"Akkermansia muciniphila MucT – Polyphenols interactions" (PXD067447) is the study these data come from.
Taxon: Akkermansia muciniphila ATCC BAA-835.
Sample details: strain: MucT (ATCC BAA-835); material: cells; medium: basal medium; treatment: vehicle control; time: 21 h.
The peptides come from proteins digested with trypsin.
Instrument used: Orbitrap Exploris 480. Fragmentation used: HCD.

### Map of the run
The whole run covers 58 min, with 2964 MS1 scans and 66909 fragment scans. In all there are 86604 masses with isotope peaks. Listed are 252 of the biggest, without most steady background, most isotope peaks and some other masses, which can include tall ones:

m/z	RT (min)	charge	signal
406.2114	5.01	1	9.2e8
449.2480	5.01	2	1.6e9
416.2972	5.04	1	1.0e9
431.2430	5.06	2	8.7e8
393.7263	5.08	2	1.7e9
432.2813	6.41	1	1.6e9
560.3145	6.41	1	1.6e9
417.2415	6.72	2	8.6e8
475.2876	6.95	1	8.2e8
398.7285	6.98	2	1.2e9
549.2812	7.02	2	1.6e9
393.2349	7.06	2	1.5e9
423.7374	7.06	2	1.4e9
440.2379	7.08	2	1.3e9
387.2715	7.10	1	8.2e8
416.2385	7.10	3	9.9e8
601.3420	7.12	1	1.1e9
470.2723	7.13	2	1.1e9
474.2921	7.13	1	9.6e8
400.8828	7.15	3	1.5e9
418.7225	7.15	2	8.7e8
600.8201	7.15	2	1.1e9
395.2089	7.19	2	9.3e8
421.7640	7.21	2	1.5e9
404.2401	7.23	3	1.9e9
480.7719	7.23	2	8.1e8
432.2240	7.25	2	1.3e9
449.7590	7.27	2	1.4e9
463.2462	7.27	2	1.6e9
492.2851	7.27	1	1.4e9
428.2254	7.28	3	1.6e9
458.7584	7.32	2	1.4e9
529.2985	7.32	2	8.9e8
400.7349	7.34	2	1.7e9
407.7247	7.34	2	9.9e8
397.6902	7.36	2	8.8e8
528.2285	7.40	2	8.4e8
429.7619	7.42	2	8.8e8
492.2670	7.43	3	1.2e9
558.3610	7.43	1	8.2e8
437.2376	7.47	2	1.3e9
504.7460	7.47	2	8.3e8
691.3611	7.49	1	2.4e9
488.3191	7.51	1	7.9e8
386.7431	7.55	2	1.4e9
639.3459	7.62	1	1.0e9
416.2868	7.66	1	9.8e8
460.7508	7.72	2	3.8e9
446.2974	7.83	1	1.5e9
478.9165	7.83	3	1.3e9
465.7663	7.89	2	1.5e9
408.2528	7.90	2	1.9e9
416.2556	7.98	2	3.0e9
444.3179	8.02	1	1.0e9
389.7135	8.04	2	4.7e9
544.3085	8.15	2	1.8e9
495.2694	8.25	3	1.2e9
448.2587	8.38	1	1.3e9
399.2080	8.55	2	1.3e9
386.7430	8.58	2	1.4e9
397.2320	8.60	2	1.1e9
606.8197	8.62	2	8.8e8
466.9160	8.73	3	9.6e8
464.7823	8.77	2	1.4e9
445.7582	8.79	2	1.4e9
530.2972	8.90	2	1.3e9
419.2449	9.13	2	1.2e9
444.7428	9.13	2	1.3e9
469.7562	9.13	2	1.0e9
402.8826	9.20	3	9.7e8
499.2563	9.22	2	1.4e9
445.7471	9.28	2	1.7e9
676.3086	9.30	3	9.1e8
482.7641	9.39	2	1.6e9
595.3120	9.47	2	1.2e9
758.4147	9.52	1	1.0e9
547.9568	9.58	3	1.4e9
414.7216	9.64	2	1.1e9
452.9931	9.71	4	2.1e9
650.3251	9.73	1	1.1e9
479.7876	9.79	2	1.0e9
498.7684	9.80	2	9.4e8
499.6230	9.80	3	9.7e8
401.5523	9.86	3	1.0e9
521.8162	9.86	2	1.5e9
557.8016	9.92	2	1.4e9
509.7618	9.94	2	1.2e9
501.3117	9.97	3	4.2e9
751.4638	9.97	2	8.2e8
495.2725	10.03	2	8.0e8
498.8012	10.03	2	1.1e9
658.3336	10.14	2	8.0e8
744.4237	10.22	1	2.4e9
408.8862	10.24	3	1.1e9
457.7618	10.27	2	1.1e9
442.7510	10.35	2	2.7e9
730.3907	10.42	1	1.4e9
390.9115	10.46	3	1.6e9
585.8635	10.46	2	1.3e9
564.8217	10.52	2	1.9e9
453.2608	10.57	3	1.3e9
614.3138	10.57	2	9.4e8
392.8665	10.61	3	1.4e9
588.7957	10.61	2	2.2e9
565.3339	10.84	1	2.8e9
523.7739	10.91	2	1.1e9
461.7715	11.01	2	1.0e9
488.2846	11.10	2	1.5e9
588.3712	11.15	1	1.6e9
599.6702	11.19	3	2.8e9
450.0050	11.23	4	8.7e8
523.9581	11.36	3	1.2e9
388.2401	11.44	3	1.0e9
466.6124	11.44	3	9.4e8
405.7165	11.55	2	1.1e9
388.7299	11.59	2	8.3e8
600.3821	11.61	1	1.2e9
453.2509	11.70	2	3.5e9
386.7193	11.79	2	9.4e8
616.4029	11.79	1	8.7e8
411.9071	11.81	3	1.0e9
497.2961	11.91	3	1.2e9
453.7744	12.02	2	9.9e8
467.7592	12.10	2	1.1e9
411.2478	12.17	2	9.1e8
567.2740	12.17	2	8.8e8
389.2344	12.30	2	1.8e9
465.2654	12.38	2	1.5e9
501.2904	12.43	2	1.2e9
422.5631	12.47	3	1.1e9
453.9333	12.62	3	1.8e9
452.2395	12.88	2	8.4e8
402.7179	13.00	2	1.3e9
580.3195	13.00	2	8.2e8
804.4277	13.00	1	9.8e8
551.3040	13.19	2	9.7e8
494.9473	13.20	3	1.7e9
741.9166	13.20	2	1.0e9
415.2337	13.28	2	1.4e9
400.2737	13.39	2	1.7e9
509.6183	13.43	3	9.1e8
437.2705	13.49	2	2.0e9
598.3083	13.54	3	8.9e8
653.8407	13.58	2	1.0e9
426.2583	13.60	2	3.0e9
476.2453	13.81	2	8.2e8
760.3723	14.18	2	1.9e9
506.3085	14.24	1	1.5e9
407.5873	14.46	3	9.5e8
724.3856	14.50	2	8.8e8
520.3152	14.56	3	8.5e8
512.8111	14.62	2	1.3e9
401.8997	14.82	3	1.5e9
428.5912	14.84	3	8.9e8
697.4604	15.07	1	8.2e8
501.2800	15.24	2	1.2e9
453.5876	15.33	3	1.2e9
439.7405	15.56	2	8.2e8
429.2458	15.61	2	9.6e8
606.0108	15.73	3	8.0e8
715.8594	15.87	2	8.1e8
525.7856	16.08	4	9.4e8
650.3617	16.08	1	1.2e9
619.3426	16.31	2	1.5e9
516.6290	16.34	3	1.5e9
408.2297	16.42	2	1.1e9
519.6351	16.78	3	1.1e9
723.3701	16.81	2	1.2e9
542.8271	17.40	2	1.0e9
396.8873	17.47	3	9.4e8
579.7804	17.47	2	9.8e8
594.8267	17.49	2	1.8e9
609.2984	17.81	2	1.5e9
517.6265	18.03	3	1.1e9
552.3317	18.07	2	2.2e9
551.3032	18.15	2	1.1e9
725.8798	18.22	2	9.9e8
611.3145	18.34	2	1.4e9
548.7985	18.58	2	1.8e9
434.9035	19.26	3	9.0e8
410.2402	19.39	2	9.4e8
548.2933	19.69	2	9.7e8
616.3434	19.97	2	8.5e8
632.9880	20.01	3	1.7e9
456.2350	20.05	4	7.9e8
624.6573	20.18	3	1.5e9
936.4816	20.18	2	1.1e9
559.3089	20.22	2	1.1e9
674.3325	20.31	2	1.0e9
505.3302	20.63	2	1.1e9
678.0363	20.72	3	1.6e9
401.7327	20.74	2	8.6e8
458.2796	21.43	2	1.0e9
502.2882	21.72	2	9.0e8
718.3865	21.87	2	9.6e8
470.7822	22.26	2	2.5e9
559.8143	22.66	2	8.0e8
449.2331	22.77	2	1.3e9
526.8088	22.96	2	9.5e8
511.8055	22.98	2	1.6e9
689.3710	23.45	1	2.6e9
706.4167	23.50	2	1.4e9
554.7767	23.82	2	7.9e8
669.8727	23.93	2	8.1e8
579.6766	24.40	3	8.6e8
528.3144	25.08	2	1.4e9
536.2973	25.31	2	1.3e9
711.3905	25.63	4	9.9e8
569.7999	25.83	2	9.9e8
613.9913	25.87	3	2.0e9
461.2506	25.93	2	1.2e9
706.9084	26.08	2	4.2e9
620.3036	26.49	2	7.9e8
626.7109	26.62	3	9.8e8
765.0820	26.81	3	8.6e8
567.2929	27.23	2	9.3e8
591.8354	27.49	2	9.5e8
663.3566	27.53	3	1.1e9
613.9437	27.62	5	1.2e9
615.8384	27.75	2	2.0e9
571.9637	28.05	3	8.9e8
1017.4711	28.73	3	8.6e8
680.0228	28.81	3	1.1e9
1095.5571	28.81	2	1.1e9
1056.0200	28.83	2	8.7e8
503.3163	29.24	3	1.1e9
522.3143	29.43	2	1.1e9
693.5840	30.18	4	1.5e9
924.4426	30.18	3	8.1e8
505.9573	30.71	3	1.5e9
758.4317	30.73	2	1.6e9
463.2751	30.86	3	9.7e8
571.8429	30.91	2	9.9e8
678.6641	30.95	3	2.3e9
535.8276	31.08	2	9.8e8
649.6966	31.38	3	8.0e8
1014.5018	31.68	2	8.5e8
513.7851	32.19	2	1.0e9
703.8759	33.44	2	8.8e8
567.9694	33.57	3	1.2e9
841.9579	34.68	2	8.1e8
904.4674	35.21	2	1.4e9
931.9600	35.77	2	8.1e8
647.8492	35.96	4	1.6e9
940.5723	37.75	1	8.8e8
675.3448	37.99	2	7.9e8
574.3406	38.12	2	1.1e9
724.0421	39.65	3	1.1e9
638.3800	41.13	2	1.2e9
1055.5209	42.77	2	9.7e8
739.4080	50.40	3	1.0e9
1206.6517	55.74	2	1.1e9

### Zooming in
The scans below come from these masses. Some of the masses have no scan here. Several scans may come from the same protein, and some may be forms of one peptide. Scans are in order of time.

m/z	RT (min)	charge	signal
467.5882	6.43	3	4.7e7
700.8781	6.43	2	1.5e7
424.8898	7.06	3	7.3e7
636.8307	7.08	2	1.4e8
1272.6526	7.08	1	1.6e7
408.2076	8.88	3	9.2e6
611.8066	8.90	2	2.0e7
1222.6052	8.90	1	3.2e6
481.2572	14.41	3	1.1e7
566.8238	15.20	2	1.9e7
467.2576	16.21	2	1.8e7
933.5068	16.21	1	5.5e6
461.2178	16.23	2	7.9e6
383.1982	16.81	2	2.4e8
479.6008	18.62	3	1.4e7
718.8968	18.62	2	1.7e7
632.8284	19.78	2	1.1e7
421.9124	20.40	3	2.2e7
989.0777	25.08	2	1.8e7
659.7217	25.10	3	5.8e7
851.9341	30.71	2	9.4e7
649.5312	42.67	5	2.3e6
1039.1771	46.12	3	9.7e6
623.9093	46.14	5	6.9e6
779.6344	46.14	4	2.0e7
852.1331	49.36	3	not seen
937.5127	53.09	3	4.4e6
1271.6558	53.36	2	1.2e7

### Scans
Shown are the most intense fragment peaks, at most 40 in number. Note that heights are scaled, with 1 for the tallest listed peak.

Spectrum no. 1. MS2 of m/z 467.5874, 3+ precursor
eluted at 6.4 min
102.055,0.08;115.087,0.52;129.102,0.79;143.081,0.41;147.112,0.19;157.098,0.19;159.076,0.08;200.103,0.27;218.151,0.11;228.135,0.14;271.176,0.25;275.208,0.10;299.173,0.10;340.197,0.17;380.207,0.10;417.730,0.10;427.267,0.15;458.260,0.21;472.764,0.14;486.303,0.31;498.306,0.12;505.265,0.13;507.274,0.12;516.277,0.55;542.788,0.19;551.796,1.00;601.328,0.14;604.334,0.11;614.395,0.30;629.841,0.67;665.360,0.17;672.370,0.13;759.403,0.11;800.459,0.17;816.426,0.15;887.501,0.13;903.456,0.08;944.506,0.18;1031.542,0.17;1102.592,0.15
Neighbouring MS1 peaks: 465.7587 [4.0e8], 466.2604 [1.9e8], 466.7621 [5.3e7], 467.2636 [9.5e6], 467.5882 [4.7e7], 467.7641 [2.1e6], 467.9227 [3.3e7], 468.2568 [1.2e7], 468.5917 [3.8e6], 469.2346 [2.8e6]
Best match: AAGVASGSGEPNKKK (confidence 99%)
Assignments:
551.796,y11^2
129.102,y1-H2O
629.841,y13^2
516.277,y10^2
115.087,a2
143.081,b2
614.395,y5
200.103,b3
271.176,a4
542.788,y11-H2O^2
157.098,internal GV
147.112,y1
944.506,y9
800.459,y7
1031.542,y10
665.360,y14^2
340.197,internal PNK
1102.592,y11
601.328,y12^2
228.135,internal AGV
472.764,y9^2
887.501,y8
507.274,y10-H2O^2
299.173,b4
275.208,y2
159.076,internal AS
102.055,immonium E

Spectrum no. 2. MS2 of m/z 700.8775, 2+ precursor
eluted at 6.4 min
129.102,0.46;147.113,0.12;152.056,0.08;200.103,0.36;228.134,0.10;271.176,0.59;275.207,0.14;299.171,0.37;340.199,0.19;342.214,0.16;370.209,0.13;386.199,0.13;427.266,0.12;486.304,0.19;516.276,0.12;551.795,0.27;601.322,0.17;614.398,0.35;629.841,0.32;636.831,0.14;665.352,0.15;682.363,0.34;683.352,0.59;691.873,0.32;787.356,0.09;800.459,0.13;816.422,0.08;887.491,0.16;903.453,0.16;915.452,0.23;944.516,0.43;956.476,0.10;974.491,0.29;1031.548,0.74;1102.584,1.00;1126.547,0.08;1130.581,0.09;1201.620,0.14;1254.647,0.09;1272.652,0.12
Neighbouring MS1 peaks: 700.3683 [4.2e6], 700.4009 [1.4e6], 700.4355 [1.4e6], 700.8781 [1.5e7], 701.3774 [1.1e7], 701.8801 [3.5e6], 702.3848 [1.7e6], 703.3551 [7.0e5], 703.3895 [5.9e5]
Best match: no peptide assigned

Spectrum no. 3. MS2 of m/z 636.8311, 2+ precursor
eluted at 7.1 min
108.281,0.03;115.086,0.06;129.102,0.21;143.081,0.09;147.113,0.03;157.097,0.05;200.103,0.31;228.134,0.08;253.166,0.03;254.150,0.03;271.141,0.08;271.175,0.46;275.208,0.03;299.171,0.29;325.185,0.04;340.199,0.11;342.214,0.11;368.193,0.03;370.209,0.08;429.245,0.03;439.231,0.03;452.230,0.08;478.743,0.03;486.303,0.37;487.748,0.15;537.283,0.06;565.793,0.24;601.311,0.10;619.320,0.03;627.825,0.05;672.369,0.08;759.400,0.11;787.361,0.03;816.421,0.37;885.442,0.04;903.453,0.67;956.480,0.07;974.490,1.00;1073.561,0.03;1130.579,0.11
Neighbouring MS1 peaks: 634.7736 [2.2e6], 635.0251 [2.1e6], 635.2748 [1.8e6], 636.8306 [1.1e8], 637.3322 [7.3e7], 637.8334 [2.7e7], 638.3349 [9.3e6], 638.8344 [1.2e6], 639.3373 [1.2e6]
Relative to scan 1, this peptide measures about 128.09 Da lighter. Recurring here: that scan's b2, b3, b4, y1 and y2. Shifted by that mass: that scan's y5 to 486.303 (y4 here), y7 to 672.369 (y6 here), y8 to 759.400 (y7 here), y9 to 816.421 (y8 here), y10 to 903.453 (y9 here).
Best match: AAGVASGSGEPNKK (confidence 99%)
Assignments:
974.490,y10
903.453,y9
271.175,a4
816.421,y8
486.303,y4
200.103,b3
299.171,b4
565.793,y12^2
129.102,y1-H2O
487.748,y10^2
759.400,y7
1130.579,y12
340.199,internal PNK
342.214,a5
601.311,y13^2
143.081,b2
672.369,y6
370.209,b5
228.134,internal AGV
452.230,y9^2
956.480,y10-H2O
115.086,a2
537.283,y11^2
627.825,precursor-H2O^2
157.097,internal GV
885.442,y9-H2O
147.113,y1
1073.561,y11
275.208,y2
787.361,b10
439.231,b6-H2O
478.743,y10-H2O^2

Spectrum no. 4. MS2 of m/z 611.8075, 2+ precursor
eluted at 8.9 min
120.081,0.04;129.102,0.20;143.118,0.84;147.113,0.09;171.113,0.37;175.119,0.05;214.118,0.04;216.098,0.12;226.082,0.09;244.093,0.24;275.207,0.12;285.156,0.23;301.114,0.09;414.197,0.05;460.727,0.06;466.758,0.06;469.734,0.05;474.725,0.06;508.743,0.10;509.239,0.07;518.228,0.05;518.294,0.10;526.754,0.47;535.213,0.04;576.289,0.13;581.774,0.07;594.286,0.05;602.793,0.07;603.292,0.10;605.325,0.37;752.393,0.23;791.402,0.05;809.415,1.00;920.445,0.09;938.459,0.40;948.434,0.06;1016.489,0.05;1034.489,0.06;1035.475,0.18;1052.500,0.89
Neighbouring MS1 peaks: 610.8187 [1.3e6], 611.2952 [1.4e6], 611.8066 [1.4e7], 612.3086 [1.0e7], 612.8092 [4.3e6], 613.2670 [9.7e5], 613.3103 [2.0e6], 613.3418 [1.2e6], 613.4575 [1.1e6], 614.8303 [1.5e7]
Best match: AVNEGFSGGEKK (confidence 99%)
Assignments:
809.415,y8
1052.500,y10
143.118,a2
526.754,y10^2
938.459,y9
605.325,y6
171.113,b2
244.093,internal NE
752.393,y7
285.156,b3
129.102,y1-H2O
1035.475,y10-NH3
576.289,y11^2
275.207,y2
216.098,internal NE-CO
518.294,y5
603.292,precursor-NH3^2
920.445,y9-H2O
226.082,internal NE-H2O
147.113,y1
301.114,internal NEG
460.727,y9-H2O^2
1034.489,y10-H2O
469.734,y9^2
414.197,b4
791.402,y8-H2O
214.118,internal VN
120.081,immonium F

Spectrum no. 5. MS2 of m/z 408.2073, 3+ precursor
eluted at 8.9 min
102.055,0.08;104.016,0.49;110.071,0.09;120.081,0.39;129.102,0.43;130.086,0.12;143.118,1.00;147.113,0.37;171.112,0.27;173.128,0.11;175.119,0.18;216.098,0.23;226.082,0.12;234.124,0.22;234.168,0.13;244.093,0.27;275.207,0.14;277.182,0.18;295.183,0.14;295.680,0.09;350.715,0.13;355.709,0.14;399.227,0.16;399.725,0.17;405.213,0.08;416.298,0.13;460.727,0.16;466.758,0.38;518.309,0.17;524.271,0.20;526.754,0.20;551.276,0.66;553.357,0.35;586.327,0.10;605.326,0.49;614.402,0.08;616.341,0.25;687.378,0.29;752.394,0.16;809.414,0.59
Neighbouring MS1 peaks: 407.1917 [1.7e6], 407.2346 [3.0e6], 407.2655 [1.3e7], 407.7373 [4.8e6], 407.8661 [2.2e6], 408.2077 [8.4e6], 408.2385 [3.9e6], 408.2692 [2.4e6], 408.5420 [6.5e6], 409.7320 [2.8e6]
The same neutral mass as scan 4, at another charge and at about the same time. Shared peaks include that scan's b2, y1, y2, y6, y7, y8 and y10^2.
Best match: AVNEGFSGGEKK (confidence 99%)
Assignments:
143.118,a2
809.414,y8
605.326,y6
129.102,y1-H2O
120.081,immonium F
147.113,y1
171.112,b2
244.093,internal GGE
526.754,y10^2
460.727,y9-H2O^2
752.394,y7
275.207,y2
226.082,internal GGE-H2O
130.086,y1-NH3
405.213,y8^2
102.055,immonium E

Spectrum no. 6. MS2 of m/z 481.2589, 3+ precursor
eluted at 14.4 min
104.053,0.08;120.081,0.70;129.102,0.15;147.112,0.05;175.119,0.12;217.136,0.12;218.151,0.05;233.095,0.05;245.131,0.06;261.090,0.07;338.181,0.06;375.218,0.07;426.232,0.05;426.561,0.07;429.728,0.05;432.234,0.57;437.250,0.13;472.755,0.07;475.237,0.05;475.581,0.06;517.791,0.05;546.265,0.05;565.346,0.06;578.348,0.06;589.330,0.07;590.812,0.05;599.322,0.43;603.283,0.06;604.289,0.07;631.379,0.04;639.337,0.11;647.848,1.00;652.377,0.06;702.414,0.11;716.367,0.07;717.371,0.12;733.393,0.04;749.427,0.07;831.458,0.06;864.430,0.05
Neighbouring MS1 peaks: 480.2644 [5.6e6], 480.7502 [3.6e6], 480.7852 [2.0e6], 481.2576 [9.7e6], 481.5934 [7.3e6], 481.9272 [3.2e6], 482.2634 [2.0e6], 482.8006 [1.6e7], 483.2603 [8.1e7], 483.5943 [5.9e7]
Best match: FPYREPSKVYR (confidence 99%)
Assignments:
647.848,y10^2
120.081,immonium F
432.234,y10^3
599.322,y9^2
437.250,y3
217.136,a2
175.119,y1
639.337,y10-NH3^2
375.218,y6^2
749.427,y6
475.581,precursor-NH3^3
245.131,b2
565.346,y4
338.181,y2
652.377,y5
590.812,y9-NH3^2
546.265,internal PYRE
517.791,y8^2

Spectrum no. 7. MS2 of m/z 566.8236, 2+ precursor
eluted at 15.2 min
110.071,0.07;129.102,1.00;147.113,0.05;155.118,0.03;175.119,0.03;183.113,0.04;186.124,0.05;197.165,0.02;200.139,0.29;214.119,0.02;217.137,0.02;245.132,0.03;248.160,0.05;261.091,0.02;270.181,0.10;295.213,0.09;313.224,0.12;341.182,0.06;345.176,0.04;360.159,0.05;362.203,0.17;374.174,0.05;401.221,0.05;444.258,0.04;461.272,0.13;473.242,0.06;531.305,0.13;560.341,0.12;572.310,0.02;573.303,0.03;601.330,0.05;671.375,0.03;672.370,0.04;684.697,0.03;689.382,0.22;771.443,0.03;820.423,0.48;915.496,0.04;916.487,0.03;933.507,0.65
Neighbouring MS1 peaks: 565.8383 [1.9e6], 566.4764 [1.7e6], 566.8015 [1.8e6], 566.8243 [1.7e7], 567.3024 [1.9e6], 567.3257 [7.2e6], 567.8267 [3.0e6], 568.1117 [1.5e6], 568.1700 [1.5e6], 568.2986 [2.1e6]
Best match: AKLMEVVNTK (confidence 99%)
Assignments:
129.102,y1-H2O
933.507,y8
820.423,y7
200.139,b2
689.382,y6
362.203,y3
461.272,y4
531.305,y9^2
313.224,b3
560.341,y5
295.213,b3-H2O
473.242,internal LMEV
186.124,internal VN-CO
248.160,y2
374.174,internal LME
147.113,y1
360.159,internal MEV
915.496,y8-H2O
345.176,y3-NH3
672.370,b6
183.113,b2-NH3
916.487,y8-NH3
671.375,y6-H2O
573.303,b5
771.443,b7
245.132,internal LM
217.137,internal LM-CO
214.119,internal VN
261.091,internal ME

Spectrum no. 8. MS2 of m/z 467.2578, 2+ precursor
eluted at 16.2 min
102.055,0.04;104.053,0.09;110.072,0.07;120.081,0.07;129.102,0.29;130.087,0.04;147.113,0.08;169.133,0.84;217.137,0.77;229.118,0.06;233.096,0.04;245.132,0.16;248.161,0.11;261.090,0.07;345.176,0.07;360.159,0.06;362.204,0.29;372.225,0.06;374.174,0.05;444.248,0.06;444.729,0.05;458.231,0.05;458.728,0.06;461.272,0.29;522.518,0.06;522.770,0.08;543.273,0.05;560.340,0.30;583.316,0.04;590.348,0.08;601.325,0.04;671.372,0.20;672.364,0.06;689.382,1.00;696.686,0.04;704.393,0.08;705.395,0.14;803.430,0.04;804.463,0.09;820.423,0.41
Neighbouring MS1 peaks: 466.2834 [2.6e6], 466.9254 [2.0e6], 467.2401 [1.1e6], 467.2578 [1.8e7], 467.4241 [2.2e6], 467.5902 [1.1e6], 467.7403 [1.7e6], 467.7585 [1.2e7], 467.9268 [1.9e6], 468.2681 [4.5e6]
Against scan 7, this peptide measures about 199.13 Da lighter. Recurring here: that scan's y1, y2, y3, y4, y5, y6 and y7. Shifted by that mass: scan 7's b5 to 374.174 (b3 here).
Best match: LMEVVNTK (confidence 99%)
Assignments:
689.382,y6
217.137,a2
820.423,y7
560.340,y5
461.272,y4
129.102,y1-H2O
362.204,y3
671.372,y6-H2O
245.132,b2
248.161,y2
104.053,immonium M
147.113,y1
345.176,y3-NH3
261.090,internal ME
444.248,y4-NH3
360.159,internal MEV
229.118,internal EV
374.174,b3
130.087,y1-NH3
233.096,internal ME-CO
102.055,immonium E

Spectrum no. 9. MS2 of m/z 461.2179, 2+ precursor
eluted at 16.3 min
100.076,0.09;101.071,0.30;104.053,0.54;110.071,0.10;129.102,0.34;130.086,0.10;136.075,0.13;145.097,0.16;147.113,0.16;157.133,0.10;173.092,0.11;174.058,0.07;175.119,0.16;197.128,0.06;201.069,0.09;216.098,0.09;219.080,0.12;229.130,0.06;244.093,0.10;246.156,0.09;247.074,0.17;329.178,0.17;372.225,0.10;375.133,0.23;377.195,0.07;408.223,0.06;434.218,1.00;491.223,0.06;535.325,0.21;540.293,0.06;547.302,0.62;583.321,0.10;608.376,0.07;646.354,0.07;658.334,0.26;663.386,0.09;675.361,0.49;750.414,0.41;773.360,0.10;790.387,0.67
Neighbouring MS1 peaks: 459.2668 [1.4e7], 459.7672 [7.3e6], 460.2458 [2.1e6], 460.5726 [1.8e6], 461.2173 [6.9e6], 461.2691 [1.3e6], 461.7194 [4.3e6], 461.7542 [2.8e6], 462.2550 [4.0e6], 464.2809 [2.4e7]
Best match: MDQLGMAR (confidence 99%)
Assignments:
434.218,y4
790.387,y7
547.302,y5
104.053,immonium M
675.361,y6
101.071,immonium Q
658.334,y6-NH3
375.133,b3
247.074,b2
175.119,y1
219.080,a2
244.093,internal DQ
773.360,y7-NH3
246.156,y2
216.098,internal DQ-CO
377.195,y3
229.130,y2-NH3

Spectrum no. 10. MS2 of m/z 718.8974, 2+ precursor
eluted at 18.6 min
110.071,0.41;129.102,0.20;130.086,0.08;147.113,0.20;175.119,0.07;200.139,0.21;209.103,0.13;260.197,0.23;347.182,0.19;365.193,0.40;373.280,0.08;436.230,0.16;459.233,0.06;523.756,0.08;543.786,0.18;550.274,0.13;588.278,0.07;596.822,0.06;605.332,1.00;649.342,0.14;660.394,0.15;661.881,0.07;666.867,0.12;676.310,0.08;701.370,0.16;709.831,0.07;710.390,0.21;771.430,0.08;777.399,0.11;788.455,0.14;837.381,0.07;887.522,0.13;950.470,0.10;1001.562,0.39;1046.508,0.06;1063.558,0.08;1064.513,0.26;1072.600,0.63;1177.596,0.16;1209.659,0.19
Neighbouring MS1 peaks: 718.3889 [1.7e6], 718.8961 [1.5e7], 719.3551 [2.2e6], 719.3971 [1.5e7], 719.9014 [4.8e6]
Best match: NLHANVQGTEILK (confidence 99%)
Assignments:
605.332,y11^2
1072.600,y10
110.071,immonium H
365.193,b3
1001.562,y9
1064.513,b10
260.197,y2
710.390,precursor-NH3^2
200.139,a2
147.113,y1
129.102,y1-H2O
1209.659,y11
347.182,b3-H2O
436.230,b4
1177.596,b11
660.394,y6
649.342,b6
788.455,y7
209.103,internal HA
887.522,y8
550.274,b5
777.399,b7
130.086,y1-NH3
373.280,y3
771.430,y7-NH3
523.756,b10-H2O^2
661.881,y12^2
459.233,b9-H2O^2
596.822,y11-NH3^2
1046.508,b10-H2O

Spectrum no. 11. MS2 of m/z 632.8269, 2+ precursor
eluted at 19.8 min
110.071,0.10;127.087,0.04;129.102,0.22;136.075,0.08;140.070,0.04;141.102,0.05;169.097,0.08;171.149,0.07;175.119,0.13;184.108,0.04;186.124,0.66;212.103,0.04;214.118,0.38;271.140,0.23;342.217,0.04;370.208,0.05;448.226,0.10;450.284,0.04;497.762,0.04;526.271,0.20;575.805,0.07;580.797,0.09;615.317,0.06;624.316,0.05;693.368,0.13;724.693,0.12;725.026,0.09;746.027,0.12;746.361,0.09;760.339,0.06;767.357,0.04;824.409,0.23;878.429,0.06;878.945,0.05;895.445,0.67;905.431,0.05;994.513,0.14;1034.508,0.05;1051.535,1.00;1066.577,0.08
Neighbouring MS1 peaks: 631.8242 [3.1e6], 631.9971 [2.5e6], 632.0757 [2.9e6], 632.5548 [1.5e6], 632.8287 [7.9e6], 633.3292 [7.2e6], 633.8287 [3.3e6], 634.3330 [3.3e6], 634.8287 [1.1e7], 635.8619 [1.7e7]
Best match: unassigned

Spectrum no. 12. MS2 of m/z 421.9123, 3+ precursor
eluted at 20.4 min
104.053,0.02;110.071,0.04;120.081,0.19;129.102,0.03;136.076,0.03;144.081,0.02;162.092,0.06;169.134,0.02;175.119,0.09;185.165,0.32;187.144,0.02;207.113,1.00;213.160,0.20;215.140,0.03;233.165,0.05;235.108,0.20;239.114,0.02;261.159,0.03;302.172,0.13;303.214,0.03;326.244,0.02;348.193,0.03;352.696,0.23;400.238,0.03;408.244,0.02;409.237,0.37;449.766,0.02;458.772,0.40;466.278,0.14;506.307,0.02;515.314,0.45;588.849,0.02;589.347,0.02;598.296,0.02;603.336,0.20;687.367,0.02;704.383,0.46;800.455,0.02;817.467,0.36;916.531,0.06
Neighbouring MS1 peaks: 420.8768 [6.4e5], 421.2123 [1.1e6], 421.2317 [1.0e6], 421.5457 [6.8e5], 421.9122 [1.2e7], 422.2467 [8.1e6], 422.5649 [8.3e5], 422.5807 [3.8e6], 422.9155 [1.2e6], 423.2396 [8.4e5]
Best match: SFLVITHYKR (confidence 99%)
Assignments:
207.113,a2
704.383,y5
515.314,y8^2
458.772,y7^2
409.237,y6^2
817.467,y6
185.165,internal LV-CO
352.696,y5^2
213.160,internal LV
235.108,b2
603.336,y4
120.081,immonium F
466.278,y3
302.172,y4^2
175.119,y1
916.531,y7
233.165,internal FL-CO
110.071,immonium H
303.214,y2
261.159,internal FL
348.193,b3
215.140,internal IT
136.076,immonium Y
449.766,y7-H2O^2
589.347,y9^2 13C
506.307,y8-H2O^2
588.849,y9^2
326.244,internal LVI
187.144,internal IT-CO
239.114,internal TH

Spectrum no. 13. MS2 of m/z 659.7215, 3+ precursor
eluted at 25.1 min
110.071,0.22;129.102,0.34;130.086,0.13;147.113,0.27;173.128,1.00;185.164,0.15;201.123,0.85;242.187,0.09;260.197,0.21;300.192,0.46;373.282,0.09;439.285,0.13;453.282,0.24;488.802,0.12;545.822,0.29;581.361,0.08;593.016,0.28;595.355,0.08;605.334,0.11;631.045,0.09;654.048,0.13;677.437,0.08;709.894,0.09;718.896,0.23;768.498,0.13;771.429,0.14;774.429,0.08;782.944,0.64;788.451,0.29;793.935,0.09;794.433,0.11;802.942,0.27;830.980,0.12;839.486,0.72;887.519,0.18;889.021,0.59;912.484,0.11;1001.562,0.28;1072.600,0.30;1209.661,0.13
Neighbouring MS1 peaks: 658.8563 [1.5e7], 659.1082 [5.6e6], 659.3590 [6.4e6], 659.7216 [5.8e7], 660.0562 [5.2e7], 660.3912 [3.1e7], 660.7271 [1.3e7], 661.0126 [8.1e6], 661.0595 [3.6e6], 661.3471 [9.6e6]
Relative to scan 10, the neutral mass is about 540.36 Da heavier. Shared peaks include scan 10's y2, y3, y7, y8, y9, y10, y11 and y11^2.
Best match: SLVIKNLHANVQGTEILK (confidence 99%)
Assignments:
173.128,a2
201.123,b2
839.486,y15^2
782.944,y14^2
889.021,y16^2
300.192,b3
129.102,y1-H2O
1072.600,y10
545.822,b10^2
788.451,y7
1001.562,y9
593.016,y16^3
802.942,b15^2
147.113,y1
453.282,b8^2
718.896,y13^2
110.071,immonium H
260.197,y2
887.519,y8
771.429,y7-NH3
654.048,precursor-NH3^3
1209.661,y11
768.498,b7
130.086,y1-NH3
488.802,b9^2
830.980,y15-NH3^2
605.334,y11^2
794.433,b15-NH3^2
709.894,y13-H2O^2
373.282,y3
793.935,b15-H2O^2
242.187,y2-H2O
595.355,b11^2
774.429,y14-NH3^2

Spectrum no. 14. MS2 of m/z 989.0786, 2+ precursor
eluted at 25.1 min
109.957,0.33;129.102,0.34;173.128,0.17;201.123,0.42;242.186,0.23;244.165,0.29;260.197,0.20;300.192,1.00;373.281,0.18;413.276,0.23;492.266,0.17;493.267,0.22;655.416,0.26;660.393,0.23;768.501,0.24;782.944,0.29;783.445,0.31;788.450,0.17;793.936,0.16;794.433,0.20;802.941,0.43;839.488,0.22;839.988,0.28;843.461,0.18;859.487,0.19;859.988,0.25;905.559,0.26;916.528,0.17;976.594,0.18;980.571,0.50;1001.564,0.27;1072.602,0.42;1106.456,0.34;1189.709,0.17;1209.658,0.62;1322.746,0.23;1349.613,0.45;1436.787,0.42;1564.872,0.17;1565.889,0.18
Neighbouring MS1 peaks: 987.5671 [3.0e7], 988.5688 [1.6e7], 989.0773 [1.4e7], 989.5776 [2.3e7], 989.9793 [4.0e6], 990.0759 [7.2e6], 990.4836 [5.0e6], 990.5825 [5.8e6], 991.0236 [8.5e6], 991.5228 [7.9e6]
Same neutral mass as scan 13, in a different charge state and at about the same time. Recurring here: scan 13's y2, y3, y7, y9, y10, y11, y14^2 and y15^2.
Best match: SLVIKNLHANVQGTEILK (confidence 99%)
Assignments:
300.192,b3
1209.658,y11
980.571,precursor-NH3^2
802.941,b15^2
1436.787,y13
201.123,b2
1072.602,y10
129.102,y1-H2O
783.445,y14^2 13C
782.944,y14^2
839.988,y15^2 13C
1001.564,y9
905.559,b8
655.416,b6
859.988,b16^2 13C
768.501,b7
1322.746,y12
660.393,y6
413.276,b4
242.186,y2-H2O
839.488,y15^2
794.433,b15-NH3^2
260.197,y2
859.487,b16^2
373.281,y3
1565.889,y14 13C
976.594,b9
788.450,y7
1564.872,y14
1189.709,b11
173.128,a2
793.936,b15-H2O^2

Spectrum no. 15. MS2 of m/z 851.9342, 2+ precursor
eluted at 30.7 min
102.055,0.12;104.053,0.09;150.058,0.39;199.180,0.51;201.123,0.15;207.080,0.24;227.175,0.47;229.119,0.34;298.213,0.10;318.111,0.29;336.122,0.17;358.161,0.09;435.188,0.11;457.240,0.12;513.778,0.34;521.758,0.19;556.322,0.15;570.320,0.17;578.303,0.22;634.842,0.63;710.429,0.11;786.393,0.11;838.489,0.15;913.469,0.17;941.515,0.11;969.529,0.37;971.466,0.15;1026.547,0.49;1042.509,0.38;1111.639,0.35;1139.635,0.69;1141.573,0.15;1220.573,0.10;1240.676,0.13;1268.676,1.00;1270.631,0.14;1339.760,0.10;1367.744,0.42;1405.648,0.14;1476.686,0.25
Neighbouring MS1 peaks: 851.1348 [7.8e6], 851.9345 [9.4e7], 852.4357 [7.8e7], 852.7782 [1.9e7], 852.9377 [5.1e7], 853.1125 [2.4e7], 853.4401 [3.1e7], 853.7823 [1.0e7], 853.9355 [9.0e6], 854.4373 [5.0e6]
Best match: ILAGQARQMGIEVEGM (confidence 99%)
Assignments:
1268.676,b12
1139.635,b11
634.842,b12^2
199.180,a2
1026.547,b10
227.175,b2
1367.744,b13
150.058,y1
969.529,b9
1111.639,a11
513.778,b10^2
229.119,internal EV
318.111,y3-H2O
1476.686,y14
207.080,y2
336.122,y3
570.320,b11^2
201.123,internal EV-CO
838.489,b8
1405.648,y13
1240.676,a12
102.055,immonium E
435.188,y4
786.393,y15-H2O^2
710.429,b7
1220.573,y11
298.213,b3
104.053,immonium M
358.161,internal EVE

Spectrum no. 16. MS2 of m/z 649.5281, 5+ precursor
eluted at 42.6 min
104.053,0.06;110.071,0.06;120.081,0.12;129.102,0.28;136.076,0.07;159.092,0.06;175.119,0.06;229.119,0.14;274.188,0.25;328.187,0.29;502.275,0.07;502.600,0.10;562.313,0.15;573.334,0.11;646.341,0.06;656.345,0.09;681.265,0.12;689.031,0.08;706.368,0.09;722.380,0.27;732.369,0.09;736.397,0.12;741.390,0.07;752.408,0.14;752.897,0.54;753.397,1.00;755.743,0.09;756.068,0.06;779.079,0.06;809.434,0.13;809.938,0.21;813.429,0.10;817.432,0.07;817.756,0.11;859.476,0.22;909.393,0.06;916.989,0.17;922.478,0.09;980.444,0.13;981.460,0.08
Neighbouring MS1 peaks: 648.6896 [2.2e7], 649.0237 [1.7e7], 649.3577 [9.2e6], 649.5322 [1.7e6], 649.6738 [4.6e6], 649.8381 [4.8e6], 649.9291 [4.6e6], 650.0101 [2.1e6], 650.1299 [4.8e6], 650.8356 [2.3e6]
Best match: MPHGEELDAVTFYKTLYAKMDQLGMARK (confidence 90%)
Assignments:
129.102,y1-H2O
722.380,y18^3
562.313,y5
120.081,immonium F
681.265,b6
813.429,y14^2
732.369,b19^3
706.368,y12^2
817.432,y21^3
136.076,immonium Y
779.079,y20^3
104.053,immonium M
110.071,immonium H
909.393,b8

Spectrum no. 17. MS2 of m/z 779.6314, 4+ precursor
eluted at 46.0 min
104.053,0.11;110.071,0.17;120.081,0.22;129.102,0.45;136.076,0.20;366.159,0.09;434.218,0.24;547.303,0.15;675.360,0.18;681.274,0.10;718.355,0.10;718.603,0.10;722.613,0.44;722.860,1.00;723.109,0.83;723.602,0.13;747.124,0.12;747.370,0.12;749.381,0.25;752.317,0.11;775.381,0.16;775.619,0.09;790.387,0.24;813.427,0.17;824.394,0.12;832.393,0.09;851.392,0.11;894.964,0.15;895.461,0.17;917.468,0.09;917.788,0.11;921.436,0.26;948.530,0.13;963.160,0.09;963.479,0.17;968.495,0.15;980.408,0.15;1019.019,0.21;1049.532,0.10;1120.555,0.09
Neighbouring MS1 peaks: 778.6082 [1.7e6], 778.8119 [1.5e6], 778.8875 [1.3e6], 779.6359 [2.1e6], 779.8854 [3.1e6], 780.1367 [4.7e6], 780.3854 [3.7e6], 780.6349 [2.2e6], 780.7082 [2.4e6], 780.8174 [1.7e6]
Relative to scan 9, this peptide measures about 2194.08 Da heavier. Recurring here: that scan's y4, y5, y6 and y7.
Best match: MPHGEELDAVTFYKTLYAKMDQLGMAR (confidence 99%)
Assignments:
722.860,y25^4 13C
723.109,y25^4 13C2
722.613,y25^4
921.436,y8
749.381,y13^2
790.387,y7
434.218,y4
120.081,immonium F
1019.019,y17^2
136.076,immonium Y
675.360,y6
110.071,immonium H
895.461,y15^2 13C
813.427,y14^2
775.381,precursor-NH3^4
968.495,y16^2
980.408,b9
894.964,y15^2
547.303,y5
104.053,immonium M
851.392,b15-H2O^2
1049.532,y9
681.274,b6
963.160,y25^3
1120.555,y10
366.159,b3
917.468,y24^3

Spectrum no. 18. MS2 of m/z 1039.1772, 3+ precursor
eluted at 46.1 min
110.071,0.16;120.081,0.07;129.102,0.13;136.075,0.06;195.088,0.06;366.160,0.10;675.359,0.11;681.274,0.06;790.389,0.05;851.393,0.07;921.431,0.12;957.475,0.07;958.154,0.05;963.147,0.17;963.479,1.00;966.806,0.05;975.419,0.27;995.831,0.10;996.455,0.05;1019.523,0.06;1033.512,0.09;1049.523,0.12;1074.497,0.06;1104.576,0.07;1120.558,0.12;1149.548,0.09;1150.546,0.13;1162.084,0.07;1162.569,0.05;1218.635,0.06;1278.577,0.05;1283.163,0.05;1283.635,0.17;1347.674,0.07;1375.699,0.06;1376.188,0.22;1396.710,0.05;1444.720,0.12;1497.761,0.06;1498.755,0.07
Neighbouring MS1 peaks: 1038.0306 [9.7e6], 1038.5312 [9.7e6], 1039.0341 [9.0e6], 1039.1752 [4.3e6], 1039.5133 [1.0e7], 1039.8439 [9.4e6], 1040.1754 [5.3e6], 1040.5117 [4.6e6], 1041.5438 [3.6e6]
The same neutral mass as scan 17, at another charge and at about the same time. The peaks in common include scan 17's b3, b6, y6, y7, y8, y9, y10 and y25^3.
Best match: MPHGEELDAVTFYKTLYAKMDQLGMAR (confidence 90%)
Assignments:
1283.635,y11
963.147,y25^3
110.071,immonium H
921.431,y8
1120.558,y10
1049.523,y9
675.359,y6
366.160,b3
1033.512,precursor-NH3^3
120.081,immonium F
1498.755,y13 13C
851.393,b15-H2O^2
136.075,immonium Y
1375.699,y24^2
1497.761,y13
681.274,b6
1396.710,y12
790.389,y7

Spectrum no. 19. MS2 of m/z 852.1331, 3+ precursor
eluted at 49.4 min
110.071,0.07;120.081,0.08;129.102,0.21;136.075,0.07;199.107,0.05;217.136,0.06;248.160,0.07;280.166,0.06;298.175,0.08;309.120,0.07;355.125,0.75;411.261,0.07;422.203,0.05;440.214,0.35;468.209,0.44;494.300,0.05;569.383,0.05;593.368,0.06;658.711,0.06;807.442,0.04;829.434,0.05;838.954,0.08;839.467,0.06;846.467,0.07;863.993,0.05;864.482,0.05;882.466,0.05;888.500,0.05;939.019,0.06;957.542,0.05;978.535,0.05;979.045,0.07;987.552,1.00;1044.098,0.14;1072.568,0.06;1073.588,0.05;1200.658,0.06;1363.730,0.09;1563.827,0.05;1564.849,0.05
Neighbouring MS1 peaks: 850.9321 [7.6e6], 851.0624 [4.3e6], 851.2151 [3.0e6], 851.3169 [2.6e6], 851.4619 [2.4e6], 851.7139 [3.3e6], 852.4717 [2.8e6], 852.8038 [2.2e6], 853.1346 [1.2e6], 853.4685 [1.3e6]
Best match: [-17.0265]-QAGDLLPTVITVYKDKSFSFITK (confidence 99%)
Assignments:
987.552,y17^2
355.125,b4
468.209,b5
440.214,a5
129.102,y1-H2O
1044.098,y18^2
1363.730,y11
120.081,immonium F
838.954,y14^2
298.175,y5^2
411.261,internal LPTV
248.160,y2
136.075,immonium Y
846.467,precursor-NH3^3
979.045,y17-NH3^2
1200.658,y10
939.019,y16^2
1072.568,y9
1563.827,y13
199.107,internal PT
829.434,y7
978.535,y17-H2O^2
888.500,y15^2
957.542,y8

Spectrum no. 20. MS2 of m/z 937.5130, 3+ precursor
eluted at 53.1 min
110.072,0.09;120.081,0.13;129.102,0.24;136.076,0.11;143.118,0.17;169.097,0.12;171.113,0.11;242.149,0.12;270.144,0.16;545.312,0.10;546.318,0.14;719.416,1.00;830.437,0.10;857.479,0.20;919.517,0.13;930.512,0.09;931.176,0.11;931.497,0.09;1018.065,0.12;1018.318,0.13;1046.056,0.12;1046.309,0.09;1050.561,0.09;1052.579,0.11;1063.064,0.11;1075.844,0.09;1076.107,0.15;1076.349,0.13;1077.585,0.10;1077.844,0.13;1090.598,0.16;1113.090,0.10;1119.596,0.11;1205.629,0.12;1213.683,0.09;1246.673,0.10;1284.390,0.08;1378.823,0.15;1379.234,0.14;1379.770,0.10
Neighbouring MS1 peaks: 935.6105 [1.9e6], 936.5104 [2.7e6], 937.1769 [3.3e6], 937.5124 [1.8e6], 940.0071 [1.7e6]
Best match: unidentified

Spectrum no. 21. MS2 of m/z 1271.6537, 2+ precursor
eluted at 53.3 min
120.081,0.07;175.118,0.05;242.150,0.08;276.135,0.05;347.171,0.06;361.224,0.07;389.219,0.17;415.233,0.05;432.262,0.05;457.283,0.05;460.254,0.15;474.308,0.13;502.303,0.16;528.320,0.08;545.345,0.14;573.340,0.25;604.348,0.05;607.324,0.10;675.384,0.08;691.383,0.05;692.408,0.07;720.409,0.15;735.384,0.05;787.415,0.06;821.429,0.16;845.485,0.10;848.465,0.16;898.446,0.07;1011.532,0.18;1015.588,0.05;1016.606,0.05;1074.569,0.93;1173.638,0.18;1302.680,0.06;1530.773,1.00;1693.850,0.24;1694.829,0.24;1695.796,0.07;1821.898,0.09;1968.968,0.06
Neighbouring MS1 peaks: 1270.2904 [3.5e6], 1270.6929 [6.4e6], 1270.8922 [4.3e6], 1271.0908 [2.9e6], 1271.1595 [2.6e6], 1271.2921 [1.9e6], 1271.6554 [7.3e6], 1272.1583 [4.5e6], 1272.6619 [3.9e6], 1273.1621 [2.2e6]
Best match: AGLFLAFQYPMEVPGVSNANFLR selected as M+1 (confidence 99%)
Assignments:
1530.773,y14
1074.569,y10
573.340,b6
1693.850,y15
1011.532,b9
1173.638,y11
389.219,b4
848.465,b8
821.429,y7
502.303,b5
460.254,internal LAFQ
720.409,b7
545.345,a6
474.308,a5
1821.898,y16
242.150,b3
361.224,a4
120.081,immonium F
1968.968,y17
1302.680,y12
347.171,internal AFQ
276.135,internal FQ
175.118,y1

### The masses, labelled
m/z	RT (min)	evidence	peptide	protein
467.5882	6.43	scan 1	AAGVASGSGEPNKKK	rplK
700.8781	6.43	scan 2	not assigned	-
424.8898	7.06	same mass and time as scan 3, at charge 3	AAGVASGSGEPNKK	rplK
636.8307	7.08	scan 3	AAGVASGSGEPNKK	rplK
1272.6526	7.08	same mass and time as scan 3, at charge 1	AAGVASGSGEPNKK	rplK
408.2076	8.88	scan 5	AVNEGFSGGEKK	FeS assembly ATPase SufC (B2UNV5)
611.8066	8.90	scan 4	AVNEGFSGGEKK	FeS assembly ATPase SufC (B2UNV5)
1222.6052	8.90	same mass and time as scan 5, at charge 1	AVNEGFSGGEKK	FeS assembly ATPase SufC (B2UNV5)
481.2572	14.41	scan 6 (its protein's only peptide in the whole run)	FPYREPSKVYR	Uncharacterized protein (B2UPN0) (rests on one peptide)
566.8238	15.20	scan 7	AKLMEVVNTK	rplK
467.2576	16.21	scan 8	LMEVVNTK	rplK
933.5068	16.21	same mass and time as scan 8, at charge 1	LMEVVNTK	rplK
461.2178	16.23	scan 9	MDQLGMAR	FeS assembly ATPase SufC (B2UNV5)
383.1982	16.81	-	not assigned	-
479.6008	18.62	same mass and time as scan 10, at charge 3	NLHANVQGTEILK	FeS assembly ATPase SufC (B2UNV5)
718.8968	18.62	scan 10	NLHANVQGTEILK	FeS assembly ATPase SufC (B2UNV5)
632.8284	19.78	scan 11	not assigned	-
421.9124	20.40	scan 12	SFLVITHYKR	FeS assembly ATPase SufC (B2UNV5)
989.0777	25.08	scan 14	SLVIKNLHANVQGTEILK	FeS assembly ATPase SufC (B2UNV5)
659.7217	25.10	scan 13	SLVIKNLHANVQGTEILK	FeS assembly ATPase SufC (B2UNV5)
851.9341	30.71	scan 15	ILAGQARQMGIEVEGM	rplK
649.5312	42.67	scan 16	MPHGEELDAVTFYKTLYAKMDQLGMARK	FeS assembly ATPase SufC (B2UNV5)
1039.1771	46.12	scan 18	MPHGEELDAVTFYKTLYAKMDQLGMAR	FeS assembly ATPase SufC (B2UNV5)
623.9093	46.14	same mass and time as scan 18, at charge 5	MPHGEELDAVTFYKTLYAKMDQLGMAR	FeS assembly ATPase SufC (B2UNV5)
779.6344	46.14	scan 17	MPHGEELDAVTFYKTLYAKMDQLGMAR	FeS assembly ATPase SufC (B2UNV5)
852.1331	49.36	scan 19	[-17.0265]-QAGDLLPTVITVYKDKSFSFITK	rplK
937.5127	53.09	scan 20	not assigned	-
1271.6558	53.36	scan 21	AGLFLAFQYPMEVPGVSNANFLR selected as M+1	FeS assembly ATPase SufC (B2UNV5)

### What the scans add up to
- Scans 1, 3, 7, 8, 15 and 19: 6 peptides of Large ribosomal subunit protein uL11 (rplK, B2UQY6). These scans cover residues 49-71, 82-96, 103-112 and 127-142 of its 142 residues.
- Scans 4, 5, 9, 10, 12, 13, 14, 16, 17, 18 and 21: 8 peptides of FeS assembly ATPase SufC (Amuc_0487, B2UNV5). These scans cover residues 2-19, 79-101, 108-135, 140-151 and 196-205 of its 252 residues.